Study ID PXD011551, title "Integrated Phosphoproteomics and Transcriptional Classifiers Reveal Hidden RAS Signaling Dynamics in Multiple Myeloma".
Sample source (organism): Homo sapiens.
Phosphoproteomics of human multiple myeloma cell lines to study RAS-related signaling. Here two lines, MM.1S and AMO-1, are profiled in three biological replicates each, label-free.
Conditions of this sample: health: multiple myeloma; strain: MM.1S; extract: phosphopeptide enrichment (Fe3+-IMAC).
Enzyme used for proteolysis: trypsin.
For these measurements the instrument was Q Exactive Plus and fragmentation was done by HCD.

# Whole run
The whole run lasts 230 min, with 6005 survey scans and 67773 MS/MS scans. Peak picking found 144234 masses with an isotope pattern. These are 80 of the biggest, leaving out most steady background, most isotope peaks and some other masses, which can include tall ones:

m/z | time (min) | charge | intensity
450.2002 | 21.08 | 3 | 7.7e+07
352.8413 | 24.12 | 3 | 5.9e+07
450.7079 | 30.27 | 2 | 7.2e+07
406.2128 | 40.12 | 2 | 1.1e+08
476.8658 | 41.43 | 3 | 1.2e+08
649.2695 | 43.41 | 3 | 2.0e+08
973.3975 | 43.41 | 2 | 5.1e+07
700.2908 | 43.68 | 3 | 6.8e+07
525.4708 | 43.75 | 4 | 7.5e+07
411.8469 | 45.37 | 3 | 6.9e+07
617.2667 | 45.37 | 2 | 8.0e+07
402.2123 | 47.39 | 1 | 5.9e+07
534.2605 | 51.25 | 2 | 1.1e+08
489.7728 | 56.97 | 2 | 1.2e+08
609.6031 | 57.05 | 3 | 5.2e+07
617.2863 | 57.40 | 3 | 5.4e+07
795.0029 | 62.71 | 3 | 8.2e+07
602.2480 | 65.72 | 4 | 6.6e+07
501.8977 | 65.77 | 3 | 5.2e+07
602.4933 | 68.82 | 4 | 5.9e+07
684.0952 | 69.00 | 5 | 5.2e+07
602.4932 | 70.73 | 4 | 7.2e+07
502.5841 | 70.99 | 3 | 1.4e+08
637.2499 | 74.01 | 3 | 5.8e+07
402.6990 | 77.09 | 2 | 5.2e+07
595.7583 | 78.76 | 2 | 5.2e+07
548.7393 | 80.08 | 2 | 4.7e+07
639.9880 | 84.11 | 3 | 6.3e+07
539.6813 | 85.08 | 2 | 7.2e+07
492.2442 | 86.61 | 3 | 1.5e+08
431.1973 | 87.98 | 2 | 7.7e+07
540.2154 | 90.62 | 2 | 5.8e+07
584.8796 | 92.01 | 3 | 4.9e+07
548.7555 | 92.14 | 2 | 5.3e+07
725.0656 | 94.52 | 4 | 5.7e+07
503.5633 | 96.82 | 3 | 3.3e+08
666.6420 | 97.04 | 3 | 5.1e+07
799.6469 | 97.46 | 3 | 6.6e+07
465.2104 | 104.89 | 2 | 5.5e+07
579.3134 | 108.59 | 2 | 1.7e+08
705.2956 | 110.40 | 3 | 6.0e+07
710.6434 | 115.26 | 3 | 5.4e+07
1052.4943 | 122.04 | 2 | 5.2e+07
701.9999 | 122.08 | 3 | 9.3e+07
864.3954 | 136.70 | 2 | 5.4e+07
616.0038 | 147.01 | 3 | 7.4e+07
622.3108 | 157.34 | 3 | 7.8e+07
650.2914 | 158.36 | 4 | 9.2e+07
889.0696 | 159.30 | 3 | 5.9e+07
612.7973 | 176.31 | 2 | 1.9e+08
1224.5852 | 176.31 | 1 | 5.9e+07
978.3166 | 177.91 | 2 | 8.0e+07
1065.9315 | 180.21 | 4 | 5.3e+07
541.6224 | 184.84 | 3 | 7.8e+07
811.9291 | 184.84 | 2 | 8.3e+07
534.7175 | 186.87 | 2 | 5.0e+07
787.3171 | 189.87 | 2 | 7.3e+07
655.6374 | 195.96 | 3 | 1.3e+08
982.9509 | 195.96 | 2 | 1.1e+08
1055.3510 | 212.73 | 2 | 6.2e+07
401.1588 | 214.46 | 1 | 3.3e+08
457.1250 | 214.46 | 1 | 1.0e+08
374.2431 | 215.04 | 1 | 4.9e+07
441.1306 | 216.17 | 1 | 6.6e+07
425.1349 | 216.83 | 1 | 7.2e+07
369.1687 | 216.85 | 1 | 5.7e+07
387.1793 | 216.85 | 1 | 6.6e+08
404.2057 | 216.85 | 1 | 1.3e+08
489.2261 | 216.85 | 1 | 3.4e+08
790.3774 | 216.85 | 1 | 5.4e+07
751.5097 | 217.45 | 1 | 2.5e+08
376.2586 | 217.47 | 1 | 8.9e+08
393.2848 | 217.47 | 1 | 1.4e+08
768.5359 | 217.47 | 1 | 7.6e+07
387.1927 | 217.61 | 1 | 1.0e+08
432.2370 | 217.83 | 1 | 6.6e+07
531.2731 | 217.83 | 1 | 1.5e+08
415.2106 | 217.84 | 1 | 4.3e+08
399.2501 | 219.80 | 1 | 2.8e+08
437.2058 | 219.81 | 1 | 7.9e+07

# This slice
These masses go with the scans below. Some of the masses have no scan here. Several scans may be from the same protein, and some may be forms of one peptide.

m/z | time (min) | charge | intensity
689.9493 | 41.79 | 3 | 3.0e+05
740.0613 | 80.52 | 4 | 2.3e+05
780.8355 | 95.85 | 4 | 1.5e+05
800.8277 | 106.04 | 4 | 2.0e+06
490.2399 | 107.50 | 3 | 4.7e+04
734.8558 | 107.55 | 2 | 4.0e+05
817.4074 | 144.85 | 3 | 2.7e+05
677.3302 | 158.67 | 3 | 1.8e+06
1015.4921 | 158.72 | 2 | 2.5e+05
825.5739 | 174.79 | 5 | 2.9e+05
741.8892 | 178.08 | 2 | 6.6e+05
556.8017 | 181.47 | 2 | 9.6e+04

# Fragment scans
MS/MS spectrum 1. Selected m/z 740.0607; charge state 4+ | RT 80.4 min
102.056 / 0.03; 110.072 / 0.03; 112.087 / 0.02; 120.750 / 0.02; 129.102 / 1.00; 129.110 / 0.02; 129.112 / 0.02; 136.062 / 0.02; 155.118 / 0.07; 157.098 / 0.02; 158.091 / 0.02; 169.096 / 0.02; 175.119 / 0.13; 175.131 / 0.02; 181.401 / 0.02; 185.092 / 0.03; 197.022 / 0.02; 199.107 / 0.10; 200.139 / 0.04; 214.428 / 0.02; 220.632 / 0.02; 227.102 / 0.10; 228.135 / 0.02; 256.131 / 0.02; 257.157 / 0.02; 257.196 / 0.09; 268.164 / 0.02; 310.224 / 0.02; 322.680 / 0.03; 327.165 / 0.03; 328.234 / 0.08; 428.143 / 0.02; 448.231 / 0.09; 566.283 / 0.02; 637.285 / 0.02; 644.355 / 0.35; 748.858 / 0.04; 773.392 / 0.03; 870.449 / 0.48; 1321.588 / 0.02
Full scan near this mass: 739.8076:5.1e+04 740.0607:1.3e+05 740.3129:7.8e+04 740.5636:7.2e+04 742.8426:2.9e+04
Annotation: nothing assigned
Best hit: not identified

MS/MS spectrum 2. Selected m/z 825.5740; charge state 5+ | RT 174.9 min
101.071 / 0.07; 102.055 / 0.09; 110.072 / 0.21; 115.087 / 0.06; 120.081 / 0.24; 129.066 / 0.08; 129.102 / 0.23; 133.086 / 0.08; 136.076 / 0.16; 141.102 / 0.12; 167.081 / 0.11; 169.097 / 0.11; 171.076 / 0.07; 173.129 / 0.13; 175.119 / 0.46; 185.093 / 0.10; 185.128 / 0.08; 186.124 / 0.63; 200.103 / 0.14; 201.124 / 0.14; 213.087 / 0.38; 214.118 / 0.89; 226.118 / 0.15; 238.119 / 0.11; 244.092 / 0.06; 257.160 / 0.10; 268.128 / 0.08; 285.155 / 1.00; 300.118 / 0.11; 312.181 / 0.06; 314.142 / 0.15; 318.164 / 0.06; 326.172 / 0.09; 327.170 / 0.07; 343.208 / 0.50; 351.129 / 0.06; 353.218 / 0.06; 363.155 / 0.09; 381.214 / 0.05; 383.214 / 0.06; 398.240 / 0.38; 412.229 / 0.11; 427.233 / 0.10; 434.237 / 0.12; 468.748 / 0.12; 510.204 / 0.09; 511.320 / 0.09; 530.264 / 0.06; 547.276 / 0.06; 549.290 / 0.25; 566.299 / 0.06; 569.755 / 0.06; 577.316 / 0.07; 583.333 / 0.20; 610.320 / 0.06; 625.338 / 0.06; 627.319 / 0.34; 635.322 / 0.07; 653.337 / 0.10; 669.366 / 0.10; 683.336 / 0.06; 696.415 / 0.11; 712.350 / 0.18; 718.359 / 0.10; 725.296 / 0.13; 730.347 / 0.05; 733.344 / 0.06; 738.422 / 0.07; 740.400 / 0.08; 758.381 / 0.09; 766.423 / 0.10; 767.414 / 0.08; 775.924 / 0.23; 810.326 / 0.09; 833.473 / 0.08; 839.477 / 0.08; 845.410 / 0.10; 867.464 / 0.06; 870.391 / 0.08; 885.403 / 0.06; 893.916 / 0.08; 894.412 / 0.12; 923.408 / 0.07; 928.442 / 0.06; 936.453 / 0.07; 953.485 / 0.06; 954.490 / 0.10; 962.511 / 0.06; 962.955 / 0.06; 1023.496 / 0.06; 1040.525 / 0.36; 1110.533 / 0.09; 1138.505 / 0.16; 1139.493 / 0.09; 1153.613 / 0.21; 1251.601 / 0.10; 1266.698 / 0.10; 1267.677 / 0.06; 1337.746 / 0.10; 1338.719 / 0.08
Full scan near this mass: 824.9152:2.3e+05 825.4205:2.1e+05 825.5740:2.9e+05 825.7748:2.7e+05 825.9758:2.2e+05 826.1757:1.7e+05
Annotation:
ion	m/z
y1	175.119
y2	312.181
y3	383.214
y5	583.333
y6	696.415
y7	833.473
y8	962.511
y10²⁺	610.320
y14²⁺	845.410
b5	566.299
b6	653.337
b6²⁺	327.170
b7	766.423
b8	867.464
b8²⁺	434.237
y16-H3PO4²⁺	928.442
b6-H2O	635.322
b6-H2O²⁺	318.164
b9-H3PO4²⁺	468.748
b11-H3PO4	1110.533
a6	625.338
a7	738.422
a8	839.477
imm. Q	101.071
imm. E	102.055
imm. H	110.072
imm. F	120.081
Best hit: RPPSQSLTS(ph)SSLSSPDIFDSPS(ph)PEEDKEEHISLAHR at M+1 15%; RPPSQSLTS(ph)SSLSS(ph)PDIFDSPSPEEDKEEHISLAHR at M+1 10%; RPPSQSLTS(ph)SSLSSPDIFDS(ph)PSPEEDKEEHISLAHR at M+1 10%; RPPSQSLTSSSLSS(ph)PDIFDSPS(ph)PEEDKEEHISLAHR at M+1 5%
The peaks do not settle the modification site.
From: SH3 domain-containing kinase-binding protein 1 (SH3KBP1, Q96B97), if the peptide is right

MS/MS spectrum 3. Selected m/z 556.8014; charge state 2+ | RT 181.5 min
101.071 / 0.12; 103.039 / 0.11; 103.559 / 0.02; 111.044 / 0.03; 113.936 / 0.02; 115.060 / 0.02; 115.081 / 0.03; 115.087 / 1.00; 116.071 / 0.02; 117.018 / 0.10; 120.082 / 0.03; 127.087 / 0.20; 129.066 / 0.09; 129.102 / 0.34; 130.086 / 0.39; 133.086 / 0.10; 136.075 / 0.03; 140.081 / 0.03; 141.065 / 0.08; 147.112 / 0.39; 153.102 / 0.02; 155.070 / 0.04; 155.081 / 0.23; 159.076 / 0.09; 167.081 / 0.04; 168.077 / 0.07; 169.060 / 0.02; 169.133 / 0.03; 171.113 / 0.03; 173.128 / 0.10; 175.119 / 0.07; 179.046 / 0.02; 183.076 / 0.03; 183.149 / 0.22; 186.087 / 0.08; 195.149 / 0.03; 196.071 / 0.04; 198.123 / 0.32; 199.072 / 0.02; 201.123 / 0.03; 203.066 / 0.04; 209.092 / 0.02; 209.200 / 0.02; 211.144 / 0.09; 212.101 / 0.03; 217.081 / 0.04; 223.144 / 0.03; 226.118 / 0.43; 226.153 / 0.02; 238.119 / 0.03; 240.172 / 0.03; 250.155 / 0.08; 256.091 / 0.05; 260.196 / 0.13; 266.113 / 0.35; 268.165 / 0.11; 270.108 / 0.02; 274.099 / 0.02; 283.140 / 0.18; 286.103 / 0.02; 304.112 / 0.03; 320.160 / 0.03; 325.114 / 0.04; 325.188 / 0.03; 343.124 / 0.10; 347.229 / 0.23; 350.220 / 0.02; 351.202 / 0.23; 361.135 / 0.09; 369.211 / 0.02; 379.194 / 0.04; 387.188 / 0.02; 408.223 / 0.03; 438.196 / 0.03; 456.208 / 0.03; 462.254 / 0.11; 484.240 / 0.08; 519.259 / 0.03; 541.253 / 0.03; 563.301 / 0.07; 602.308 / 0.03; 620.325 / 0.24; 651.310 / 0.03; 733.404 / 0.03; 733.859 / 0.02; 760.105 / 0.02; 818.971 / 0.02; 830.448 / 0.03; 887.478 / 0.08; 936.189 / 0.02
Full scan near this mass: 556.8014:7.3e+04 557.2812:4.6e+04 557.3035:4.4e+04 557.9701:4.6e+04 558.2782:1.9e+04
Annotation:
ion	m/z
y1	147.112
y2	260.196
y3	347.229
y4	462.254
y5	563.301
y6	620.325
y7	733.404
y8	830.448
y9	887.478
b2	226.118
b3	283.140
y1-H2O	129.102
y1-NH3	130.086
y6-H2O	602.308
b2-NH3	209.092
b3-NH3	266.113
a2	198.123
int GPL	268.165
int TDS-H2O	286.103
int TDS	304.112
int GPLG	325.188
int GTDS	361.135
int PLGT	369.211
int LGTD	387.188
int PLGTD	484.240
imm. Q	101.071
Best hit: PQGPLGTDSLK 99%
From: Hormone-sensitive lipase (LIPE, Q05469)

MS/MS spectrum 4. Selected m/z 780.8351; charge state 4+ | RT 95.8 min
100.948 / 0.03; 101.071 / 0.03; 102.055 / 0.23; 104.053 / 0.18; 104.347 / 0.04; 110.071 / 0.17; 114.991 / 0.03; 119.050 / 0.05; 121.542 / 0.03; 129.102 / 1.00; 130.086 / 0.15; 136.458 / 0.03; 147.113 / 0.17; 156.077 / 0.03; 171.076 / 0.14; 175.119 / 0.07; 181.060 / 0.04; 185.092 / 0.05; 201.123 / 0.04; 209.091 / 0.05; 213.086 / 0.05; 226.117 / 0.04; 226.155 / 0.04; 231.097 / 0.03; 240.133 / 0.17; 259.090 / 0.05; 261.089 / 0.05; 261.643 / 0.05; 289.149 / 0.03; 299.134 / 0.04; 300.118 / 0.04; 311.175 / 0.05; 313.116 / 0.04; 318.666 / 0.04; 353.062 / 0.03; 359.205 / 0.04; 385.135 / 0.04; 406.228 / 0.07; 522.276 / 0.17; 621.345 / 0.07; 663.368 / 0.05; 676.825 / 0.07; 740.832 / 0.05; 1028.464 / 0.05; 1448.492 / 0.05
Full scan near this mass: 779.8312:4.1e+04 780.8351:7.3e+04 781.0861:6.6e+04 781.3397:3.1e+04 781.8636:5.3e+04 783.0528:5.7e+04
Annotation:
ion	m/z
y1	147.113
y4	406.228
y6	663.368
b4	522.276
b4²⁺	261.643
b5	621.345
b5²⁺	311.175
b12²⁺	676.825
y1-H2O	129.102
y1-NH3	130.086
y2-NH3	201.123
b2-NH3	240.133
b6-NH3²⁺	359.205
imm. Q	101.071
imm. E	102.055
imm. M	104.053
imm. H	110.071
Best hit: KQQHVISTEEGDMMETNS(ph)TDDEKSTAK at M+1 25%; KQQHVISTEEGDMMETNST(ph)DDEKSTAK at M+1 15%; KQQHVISTEEGDMMET(ph)NSTDDEKSTAK at M+1 15%
The peaks do not settle the modification site.
From: Histone deacetylase complex subunit SAP130 (SAP130, Q9H0E3), if the peptide is right

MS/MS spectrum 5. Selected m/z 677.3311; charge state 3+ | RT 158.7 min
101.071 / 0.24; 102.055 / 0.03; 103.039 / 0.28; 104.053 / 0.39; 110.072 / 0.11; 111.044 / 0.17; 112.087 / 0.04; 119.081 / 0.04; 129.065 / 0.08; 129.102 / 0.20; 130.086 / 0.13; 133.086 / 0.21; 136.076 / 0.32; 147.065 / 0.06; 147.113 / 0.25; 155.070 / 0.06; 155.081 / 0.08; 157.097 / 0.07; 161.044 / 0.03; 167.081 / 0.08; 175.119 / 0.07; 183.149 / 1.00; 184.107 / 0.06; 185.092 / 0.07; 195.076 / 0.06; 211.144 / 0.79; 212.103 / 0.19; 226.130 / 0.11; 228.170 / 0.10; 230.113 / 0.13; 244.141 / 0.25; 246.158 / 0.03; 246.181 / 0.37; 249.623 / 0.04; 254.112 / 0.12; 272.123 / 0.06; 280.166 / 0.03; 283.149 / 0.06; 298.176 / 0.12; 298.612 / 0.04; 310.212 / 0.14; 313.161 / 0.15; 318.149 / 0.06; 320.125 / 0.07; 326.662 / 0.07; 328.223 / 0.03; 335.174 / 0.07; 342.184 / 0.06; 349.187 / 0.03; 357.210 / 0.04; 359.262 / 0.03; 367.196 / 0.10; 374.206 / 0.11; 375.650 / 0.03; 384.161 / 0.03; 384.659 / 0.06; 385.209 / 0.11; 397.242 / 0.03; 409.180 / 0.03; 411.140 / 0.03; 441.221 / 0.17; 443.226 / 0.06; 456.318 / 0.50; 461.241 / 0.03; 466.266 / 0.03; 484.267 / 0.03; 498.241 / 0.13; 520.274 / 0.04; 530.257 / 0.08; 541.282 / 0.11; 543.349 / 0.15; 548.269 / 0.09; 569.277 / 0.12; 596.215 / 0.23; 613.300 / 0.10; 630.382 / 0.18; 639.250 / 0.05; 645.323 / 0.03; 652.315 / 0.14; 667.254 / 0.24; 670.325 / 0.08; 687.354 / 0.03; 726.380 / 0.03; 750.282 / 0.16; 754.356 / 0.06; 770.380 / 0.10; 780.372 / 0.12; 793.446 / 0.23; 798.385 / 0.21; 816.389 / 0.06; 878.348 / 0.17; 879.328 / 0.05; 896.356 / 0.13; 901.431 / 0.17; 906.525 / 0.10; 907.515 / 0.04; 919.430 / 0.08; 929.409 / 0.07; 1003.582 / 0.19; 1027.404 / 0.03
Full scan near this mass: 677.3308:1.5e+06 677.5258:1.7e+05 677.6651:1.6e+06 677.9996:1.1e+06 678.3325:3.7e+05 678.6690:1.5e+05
Annotation:
ion	m/z
y1	147.113
y2	246.181
y3	359.262
y4	456.318
y5	543.349
y6	630.382
y7	793.446
y8	906.525
y9	1003.582
b2	244.141
b3	411.140
b5	596.215
b5²⁺	298.612
b6	667.254
b7²⁺	384.659
b8	896.356
b9	1027.404
y1-H2O	129.102
y1-NH3	130.086
y2-H2O	228.170
b2-H2O	226.130
b3-H3PO4	313.161
b4-H3PO4	441.221
b5-H3PO4	498.241
b5-H3PO4²⁺	249.623
b6-H3PO4	569.277
b7-H3PO4	670.325
b7-H2O²⁺	375.650
b8-H3PO4	798.385
b8-H2O	878.348
b8-NH3	879.328
int GA	129.065
int SP-CO	157.097
int SP-H2O	167.081
int PL-CO	183.149
int SP	185.092
int PL	211.144
int TQ-H2O	212.103
int TQ	230.113
int SSP-H2O	254.112
int SSP	272.123
int SPI-H2O	280.166
int SPI	298.176
int PIV	310.212
int MPL	342.184
int PLY	374.206
int SSPI	385.209
int SPIV	397.242
int PLYS	461.241
int PLYSS	548.269
int PLYSSP	645.323
imm. Q	101.071
imm. M	104.053
imm. R-NH3	112.087
imm. Y	136.076
Best hit: RSS(ph)QGATQMPLYSSPIVK 60%; RS(ph)SQGATQMPLYSSPIVK 35%
The peaks do not settle the modification site.
From: Hormone-sensitive lipase (LIPE, Q05469)

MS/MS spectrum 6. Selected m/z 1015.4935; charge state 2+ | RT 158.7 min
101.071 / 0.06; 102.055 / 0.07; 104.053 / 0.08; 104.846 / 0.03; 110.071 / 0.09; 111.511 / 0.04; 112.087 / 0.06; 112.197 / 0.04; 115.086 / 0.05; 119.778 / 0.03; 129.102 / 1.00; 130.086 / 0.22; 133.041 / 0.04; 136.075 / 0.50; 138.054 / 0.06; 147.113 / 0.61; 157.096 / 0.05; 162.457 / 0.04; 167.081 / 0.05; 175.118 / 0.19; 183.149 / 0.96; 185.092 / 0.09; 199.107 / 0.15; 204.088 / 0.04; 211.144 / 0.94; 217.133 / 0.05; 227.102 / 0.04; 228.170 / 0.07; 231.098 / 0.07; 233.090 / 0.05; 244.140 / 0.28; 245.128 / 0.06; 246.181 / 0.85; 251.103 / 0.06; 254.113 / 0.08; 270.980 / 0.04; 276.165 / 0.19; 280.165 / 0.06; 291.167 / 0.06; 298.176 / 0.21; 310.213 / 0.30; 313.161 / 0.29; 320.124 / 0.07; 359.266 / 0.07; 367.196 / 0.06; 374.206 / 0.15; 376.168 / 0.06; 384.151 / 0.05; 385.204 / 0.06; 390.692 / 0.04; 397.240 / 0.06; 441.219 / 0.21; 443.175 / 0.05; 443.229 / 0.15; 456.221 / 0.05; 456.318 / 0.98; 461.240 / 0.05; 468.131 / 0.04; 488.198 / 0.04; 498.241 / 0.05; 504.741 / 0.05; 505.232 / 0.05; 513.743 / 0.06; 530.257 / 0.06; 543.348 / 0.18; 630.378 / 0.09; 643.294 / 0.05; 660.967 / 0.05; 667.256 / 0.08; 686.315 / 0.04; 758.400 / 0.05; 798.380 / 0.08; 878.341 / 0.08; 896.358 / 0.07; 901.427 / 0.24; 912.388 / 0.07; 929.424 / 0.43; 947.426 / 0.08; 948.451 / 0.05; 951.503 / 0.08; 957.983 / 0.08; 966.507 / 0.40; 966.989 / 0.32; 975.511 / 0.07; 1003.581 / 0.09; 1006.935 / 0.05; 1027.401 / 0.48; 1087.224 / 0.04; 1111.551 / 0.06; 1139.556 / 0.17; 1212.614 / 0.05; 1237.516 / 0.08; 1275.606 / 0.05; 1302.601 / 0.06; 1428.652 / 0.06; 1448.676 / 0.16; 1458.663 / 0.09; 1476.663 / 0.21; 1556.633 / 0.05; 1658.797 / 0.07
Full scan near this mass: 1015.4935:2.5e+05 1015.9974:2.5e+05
Annotation:
ion	m/z
y1	147.113
y2	246.181
y3	359.266
y4	456.318
y5	543.348
y6	630.378
y9	1003.581
b2	244.140
b6	667.256
b8	896.358
b9	1027.401
y1-H2O	129.102
y1-NH3	130.086
y2-H2O	228.170
b3-H3PO4	313.161
b4-H3PO4	441.219
b5-H3PO4	498.241
b8-H3PO4	798.380
b8-H2O	878.341
b9-H3PO4	929.424
b10-H3PO4²⁺	513.743
b11-H3PO4	1139.556
prec-H3PO4²⁺	966.507
int SP-CO	157.096
int SP-H2O	167.081
int PL-CO	183.149
int SP	185.092
int PL	211.144
int YS-H2O	233.090
int YS	251.103
int SPI-H2O	280.165
int SPI	298.176
int PIV	310.213
int PLY	374.206
int PLYS	461.240
imm. Q	101.071
imm. M	104.053
imm. R-NH3	112.087
imm. Y	136.075
Best hit: RSS(ph)QGATQMPLYSSPIVK 90%; RS(ph)SQGATQMPLYSSPIVK 5%
The peaks do not settle the modification site.
From: Hormone-sensitive lipase (LIPE, Q05469)

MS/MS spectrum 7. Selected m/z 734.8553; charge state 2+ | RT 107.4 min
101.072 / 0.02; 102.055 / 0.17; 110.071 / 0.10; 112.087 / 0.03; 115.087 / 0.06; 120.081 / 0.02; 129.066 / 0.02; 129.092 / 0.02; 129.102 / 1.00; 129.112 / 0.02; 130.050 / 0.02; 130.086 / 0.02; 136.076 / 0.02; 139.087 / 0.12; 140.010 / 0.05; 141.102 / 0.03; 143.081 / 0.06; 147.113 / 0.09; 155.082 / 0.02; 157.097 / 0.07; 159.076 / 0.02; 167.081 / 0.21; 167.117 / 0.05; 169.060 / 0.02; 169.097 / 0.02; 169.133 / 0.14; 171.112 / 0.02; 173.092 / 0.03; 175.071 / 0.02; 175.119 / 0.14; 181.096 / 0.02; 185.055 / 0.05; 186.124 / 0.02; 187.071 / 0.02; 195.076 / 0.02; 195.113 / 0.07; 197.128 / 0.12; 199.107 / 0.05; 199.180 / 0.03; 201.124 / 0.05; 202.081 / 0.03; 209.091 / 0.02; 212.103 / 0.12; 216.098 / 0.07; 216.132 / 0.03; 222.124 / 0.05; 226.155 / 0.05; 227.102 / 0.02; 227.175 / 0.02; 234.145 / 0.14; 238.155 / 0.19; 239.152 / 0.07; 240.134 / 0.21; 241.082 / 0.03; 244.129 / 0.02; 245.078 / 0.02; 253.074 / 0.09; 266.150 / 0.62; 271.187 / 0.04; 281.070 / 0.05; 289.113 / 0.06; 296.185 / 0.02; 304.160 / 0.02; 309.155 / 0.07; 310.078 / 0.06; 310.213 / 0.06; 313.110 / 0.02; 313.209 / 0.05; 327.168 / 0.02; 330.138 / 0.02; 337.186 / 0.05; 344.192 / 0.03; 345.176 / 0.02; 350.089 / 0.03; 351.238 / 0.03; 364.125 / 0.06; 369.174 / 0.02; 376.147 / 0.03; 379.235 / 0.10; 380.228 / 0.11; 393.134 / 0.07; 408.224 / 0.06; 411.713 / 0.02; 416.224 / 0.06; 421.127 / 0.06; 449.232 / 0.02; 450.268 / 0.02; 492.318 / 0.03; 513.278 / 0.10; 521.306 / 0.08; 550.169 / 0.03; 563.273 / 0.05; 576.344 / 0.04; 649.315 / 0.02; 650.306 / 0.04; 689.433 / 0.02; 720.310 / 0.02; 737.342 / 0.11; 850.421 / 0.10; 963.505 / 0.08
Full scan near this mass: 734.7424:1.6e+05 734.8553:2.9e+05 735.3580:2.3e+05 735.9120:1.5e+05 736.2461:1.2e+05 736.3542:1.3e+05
Annotation:
ion	m/z
y2	234.145
y4	449.232
y5	563.273
y6	650.306
y7	737.342
y7²⁺	369.174
y8	850.421
y9	963.505
b2	143.081
b3	310.078
y2-H2O	216.132
y3-H2O	344.192
y3-NH3	345.176
y7-NH3	720.310
b3-H3PO4	212.103
b4-H3PO4	309.155
b5-H3PO4	408.224
b6-H3PO4	521.306
a2	115.087
imm. Q	101.072
Best hit: AAS(ph)PVLLSSNSQKS 99%
From: ETS domain-containing protein Elk-3 (ELK3, P41970)

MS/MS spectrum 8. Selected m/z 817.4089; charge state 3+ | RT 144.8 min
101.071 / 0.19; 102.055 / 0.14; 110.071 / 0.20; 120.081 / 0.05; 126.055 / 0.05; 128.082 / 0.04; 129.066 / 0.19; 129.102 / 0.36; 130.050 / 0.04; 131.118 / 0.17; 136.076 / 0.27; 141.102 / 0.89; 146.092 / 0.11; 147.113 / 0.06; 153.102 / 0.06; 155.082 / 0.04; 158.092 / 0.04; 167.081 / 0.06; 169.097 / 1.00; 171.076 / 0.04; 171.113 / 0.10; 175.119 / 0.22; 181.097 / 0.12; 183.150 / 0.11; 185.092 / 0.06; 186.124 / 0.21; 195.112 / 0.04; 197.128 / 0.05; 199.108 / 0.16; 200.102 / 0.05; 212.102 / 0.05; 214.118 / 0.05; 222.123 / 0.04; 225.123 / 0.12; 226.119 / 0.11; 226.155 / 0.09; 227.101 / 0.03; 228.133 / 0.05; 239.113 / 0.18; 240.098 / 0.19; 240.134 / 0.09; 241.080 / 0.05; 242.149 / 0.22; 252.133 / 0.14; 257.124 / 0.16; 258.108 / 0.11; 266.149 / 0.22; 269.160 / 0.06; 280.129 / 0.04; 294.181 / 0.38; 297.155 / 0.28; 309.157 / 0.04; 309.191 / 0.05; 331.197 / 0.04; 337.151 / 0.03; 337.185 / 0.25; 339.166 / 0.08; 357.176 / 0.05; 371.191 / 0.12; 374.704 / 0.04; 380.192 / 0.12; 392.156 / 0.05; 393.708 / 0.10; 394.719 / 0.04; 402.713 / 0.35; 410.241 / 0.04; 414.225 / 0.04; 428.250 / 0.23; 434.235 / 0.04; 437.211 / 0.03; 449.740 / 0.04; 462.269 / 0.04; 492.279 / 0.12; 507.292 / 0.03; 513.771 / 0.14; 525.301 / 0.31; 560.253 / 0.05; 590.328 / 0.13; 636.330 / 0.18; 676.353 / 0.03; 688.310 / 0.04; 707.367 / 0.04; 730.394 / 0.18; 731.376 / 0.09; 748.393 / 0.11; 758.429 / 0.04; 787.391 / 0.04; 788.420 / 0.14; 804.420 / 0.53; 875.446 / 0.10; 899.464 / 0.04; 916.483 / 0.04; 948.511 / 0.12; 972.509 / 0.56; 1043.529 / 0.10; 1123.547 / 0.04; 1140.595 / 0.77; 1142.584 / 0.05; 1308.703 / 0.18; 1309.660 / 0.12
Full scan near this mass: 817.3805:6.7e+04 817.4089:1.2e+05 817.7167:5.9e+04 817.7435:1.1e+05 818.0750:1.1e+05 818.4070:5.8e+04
Annotation:
ion	m/z
y1	175.119
y4	434.235
y6	636.330
y7	707.367
y8	804.420
y8²⁺	402.713
y10	972.509
y12	1140.595
b2	257.124
y1-NH3	158.092
y8-NH3	787.391
y8-H2O²⁺	393.708
b2-H2O	239.113
b2-NH3	240.098
b3-NH3	337.151
b4-H3PO4	437.211
b7-H3PO4	748.393
b9-H3PO4	916.483
a1	101.071
int APA	240.134
int PAP	266.149
int PAQ	297.155
int PAPA	337.185
int PATT	371.191
int T(ph)PL	392.156
Best hit: QQPT(ph)PLTPAQPAPAPAPATTTGTR 50%; QQPTPLT(ph)PAQPAPAPAPATTTGTR 50%
The peaks do not settle the modification site.
From: Calcineurin-binding protein cabin-1 (CABIN1, Q9Y6J0)

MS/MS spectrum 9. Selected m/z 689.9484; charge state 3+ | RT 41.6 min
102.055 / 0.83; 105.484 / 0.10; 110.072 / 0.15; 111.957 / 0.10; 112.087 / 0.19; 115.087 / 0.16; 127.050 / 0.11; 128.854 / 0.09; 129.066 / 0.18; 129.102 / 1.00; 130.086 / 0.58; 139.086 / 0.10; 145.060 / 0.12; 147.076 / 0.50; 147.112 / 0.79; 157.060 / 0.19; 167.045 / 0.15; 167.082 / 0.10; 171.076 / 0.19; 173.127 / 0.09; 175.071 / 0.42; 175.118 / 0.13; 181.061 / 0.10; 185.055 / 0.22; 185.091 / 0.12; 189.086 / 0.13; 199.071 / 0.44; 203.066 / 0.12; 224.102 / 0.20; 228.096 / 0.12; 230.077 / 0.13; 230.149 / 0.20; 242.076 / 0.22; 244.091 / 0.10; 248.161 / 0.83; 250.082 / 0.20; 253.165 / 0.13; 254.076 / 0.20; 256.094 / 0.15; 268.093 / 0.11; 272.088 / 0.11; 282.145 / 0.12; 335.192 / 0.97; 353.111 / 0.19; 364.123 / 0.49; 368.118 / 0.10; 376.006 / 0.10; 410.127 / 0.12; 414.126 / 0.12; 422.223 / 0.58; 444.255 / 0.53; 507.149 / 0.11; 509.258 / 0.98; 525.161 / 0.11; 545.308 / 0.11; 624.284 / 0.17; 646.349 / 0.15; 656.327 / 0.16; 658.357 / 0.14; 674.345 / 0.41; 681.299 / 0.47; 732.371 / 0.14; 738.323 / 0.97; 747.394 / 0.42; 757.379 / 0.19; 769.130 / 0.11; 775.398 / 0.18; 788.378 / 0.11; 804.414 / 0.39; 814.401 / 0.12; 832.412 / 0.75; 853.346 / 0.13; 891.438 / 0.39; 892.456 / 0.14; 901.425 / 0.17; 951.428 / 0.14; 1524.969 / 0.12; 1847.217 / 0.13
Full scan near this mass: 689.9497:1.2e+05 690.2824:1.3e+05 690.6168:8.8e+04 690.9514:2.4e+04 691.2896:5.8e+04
Annotation:
ion	m/z
y1	147.112
y2	248.161
y3	335.192
y4	422.223
y5	509.258
y6	624.284
y7	681.299
y8	738.323
y9	853.346
b2	175.071
b4	444.255
b6	674.345
b7	775.398
b8	832.412
y1-H2O	129.102
y1-NH3	130.086
y2-H2O	230.149
b2-H2O	157.060
b6-H2O	656.327
b7-H2O	757.379
b8-H2O	814.401
b9-H3PO4	901.425
a2	147.076
a6	646.349
a7	747.394
a8	804.414
int ST-H2O	171.076
int SD-H2O	185.055
int ST	189.086
int SD	203.066
int DGG	230.077
imm. E	102.055
imm. R-NH3	112.087
Best hit: SSLRETTGS(ph)ESDGGDSSSTK 50%; SSLRETTGSES(ph)DGGDSSSTK 45%
The peaks do not settle the modification site.
From: SH3 domain-containing kinase-binding protein 1 (SH3KBP1, Q96B97)

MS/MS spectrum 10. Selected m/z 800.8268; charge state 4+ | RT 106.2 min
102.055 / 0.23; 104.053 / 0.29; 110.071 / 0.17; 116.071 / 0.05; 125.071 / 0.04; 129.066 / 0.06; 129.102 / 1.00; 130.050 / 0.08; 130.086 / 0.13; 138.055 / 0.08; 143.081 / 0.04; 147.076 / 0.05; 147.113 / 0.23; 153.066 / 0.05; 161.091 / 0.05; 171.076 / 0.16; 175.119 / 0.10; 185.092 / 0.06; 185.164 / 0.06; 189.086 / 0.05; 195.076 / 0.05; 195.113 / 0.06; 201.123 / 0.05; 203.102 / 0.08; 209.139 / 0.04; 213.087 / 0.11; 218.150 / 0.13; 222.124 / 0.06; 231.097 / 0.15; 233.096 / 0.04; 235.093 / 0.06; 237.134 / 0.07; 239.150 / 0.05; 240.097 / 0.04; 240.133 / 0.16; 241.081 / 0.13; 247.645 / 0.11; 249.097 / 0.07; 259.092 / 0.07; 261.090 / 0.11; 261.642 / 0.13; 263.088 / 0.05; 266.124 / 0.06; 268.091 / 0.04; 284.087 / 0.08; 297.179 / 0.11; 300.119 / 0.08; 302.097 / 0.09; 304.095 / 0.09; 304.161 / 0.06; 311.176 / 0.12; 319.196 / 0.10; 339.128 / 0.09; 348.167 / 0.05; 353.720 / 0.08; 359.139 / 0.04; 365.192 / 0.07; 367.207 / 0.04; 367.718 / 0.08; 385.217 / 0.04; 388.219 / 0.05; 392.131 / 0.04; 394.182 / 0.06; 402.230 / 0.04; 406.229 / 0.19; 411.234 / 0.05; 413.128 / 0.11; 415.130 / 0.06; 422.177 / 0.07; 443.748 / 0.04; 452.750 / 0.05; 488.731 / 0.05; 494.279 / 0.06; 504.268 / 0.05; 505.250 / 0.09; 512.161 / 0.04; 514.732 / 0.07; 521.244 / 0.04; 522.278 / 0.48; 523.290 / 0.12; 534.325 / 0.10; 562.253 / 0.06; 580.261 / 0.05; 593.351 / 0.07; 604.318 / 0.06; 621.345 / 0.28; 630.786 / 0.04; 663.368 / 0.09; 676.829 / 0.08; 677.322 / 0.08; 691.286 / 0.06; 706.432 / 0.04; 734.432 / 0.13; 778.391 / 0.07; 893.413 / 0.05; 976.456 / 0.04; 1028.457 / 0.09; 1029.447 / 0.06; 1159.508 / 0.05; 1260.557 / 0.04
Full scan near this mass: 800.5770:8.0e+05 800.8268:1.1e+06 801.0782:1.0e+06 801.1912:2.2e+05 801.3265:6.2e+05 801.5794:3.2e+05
Annotation:
ion	m/z
y1	147.113
y2	218.150
y3	319.196
y4	406.229
y5	534.325
y6	663.368
y7	778.391
y8	893.413
b3	385.217
b4	522.278
b4²⁺	261.642
b5	621.345
b5²⁺	311.176
b6	734.432
b6²⁺	367.718
b7²⁺	411.234
b12²⁺	676.829
y1-H2O	129.102
y1-NH3	130.086
y2-NH3	201.123
y4-H2O	388.219
y9-H3PO4	976.456
y9-H3PO4²⁺	488.731
b2-H2O	239.150
b2-NH3	240.133
b3-H2O	367.207
b4-H2O	504.268
b4-NH3	505.250
b5-NH3	604.318
b7-H2O²⁺	402.230
b8-H2O²⁺	452.750
a4	494.279
a5	593.351
a6	706.432
int EGD-H2O	284.087
int EGD	302.097
int GDM	304.095
int QHV	365.192
int MME	392.131
int QQH	394.182
imm. E	102.055
imm. M	104.053
imm. H	110.071
Best hit: KQQHVISTEEGDMMETNS(ph)T(ph)DDEKSTAK at M+1 25%; KQQHVISTEEGDMMET(ph)NST(ph)DDEKSTAK at M+1 20%; KQQHVIS(ph)TEEGDMMETNST(ph)DDEKSTAK at M+1 15%; KQQHVIST(ph)EEGDMMETNST(ph)DDEKSTAK at M+1 15%
The peaks do not settle the modification site.
From: Histone deacetylase complex subunit SAP130 (SAP130, Q9H0E3), if the peptide is right

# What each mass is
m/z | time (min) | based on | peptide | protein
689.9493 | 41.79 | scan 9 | SSLRETTGS(ph)ESDGGDSSSTK (site uncertain) | SH3KBP1
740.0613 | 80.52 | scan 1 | not assigned | -
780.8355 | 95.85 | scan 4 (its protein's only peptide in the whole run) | KQQHVISTEEGDMMETNS(ph)TDDEKSTAK at M+1 (only a guess) | SAP130, if the peptide is right (rests on one peptide)
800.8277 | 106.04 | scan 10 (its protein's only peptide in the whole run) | KQQHVISTEEGDMMETNS(ph)T(ph)DDEKSTAK at M+1 (only a guess) | SAP130, if the peptide is right (rests on one peptide)
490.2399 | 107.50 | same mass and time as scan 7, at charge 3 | AAS(ph)PVLLSSNSQKS | ELK3
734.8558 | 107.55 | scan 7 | AAS(ph)PVLLSSNSQKS | ELK3
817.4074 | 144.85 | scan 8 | QQPT(ph)PLTPAQPAPAPAPATTTGTR (site uncertain) | CABIN1
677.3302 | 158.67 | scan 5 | RSS(ph)QGATQMPLYSSPIVK (site uncertain) | LIPE
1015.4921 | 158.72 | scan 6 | RSS(ph)QGATQMPLYSSPIVK (site uncertain) | LIPE
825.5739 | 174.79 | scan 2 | RPPSQSLTS(ph)SSLSSPDIFDSPS(ph)PEEDKEEHISLAHR at M+1 (only a guess) | SH3KBP1, if the peptide is right
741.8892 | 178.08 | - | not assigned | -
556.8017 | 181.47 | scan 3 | PQGPLGTDSLK | LIPE

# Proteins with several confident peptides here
- Scans 3, 5 and 6: 2 peptides of Hormone-sensitive lipase (LIPE, Q05469). These scans cover residues 862-872 and 949-966 of its 1076 residues.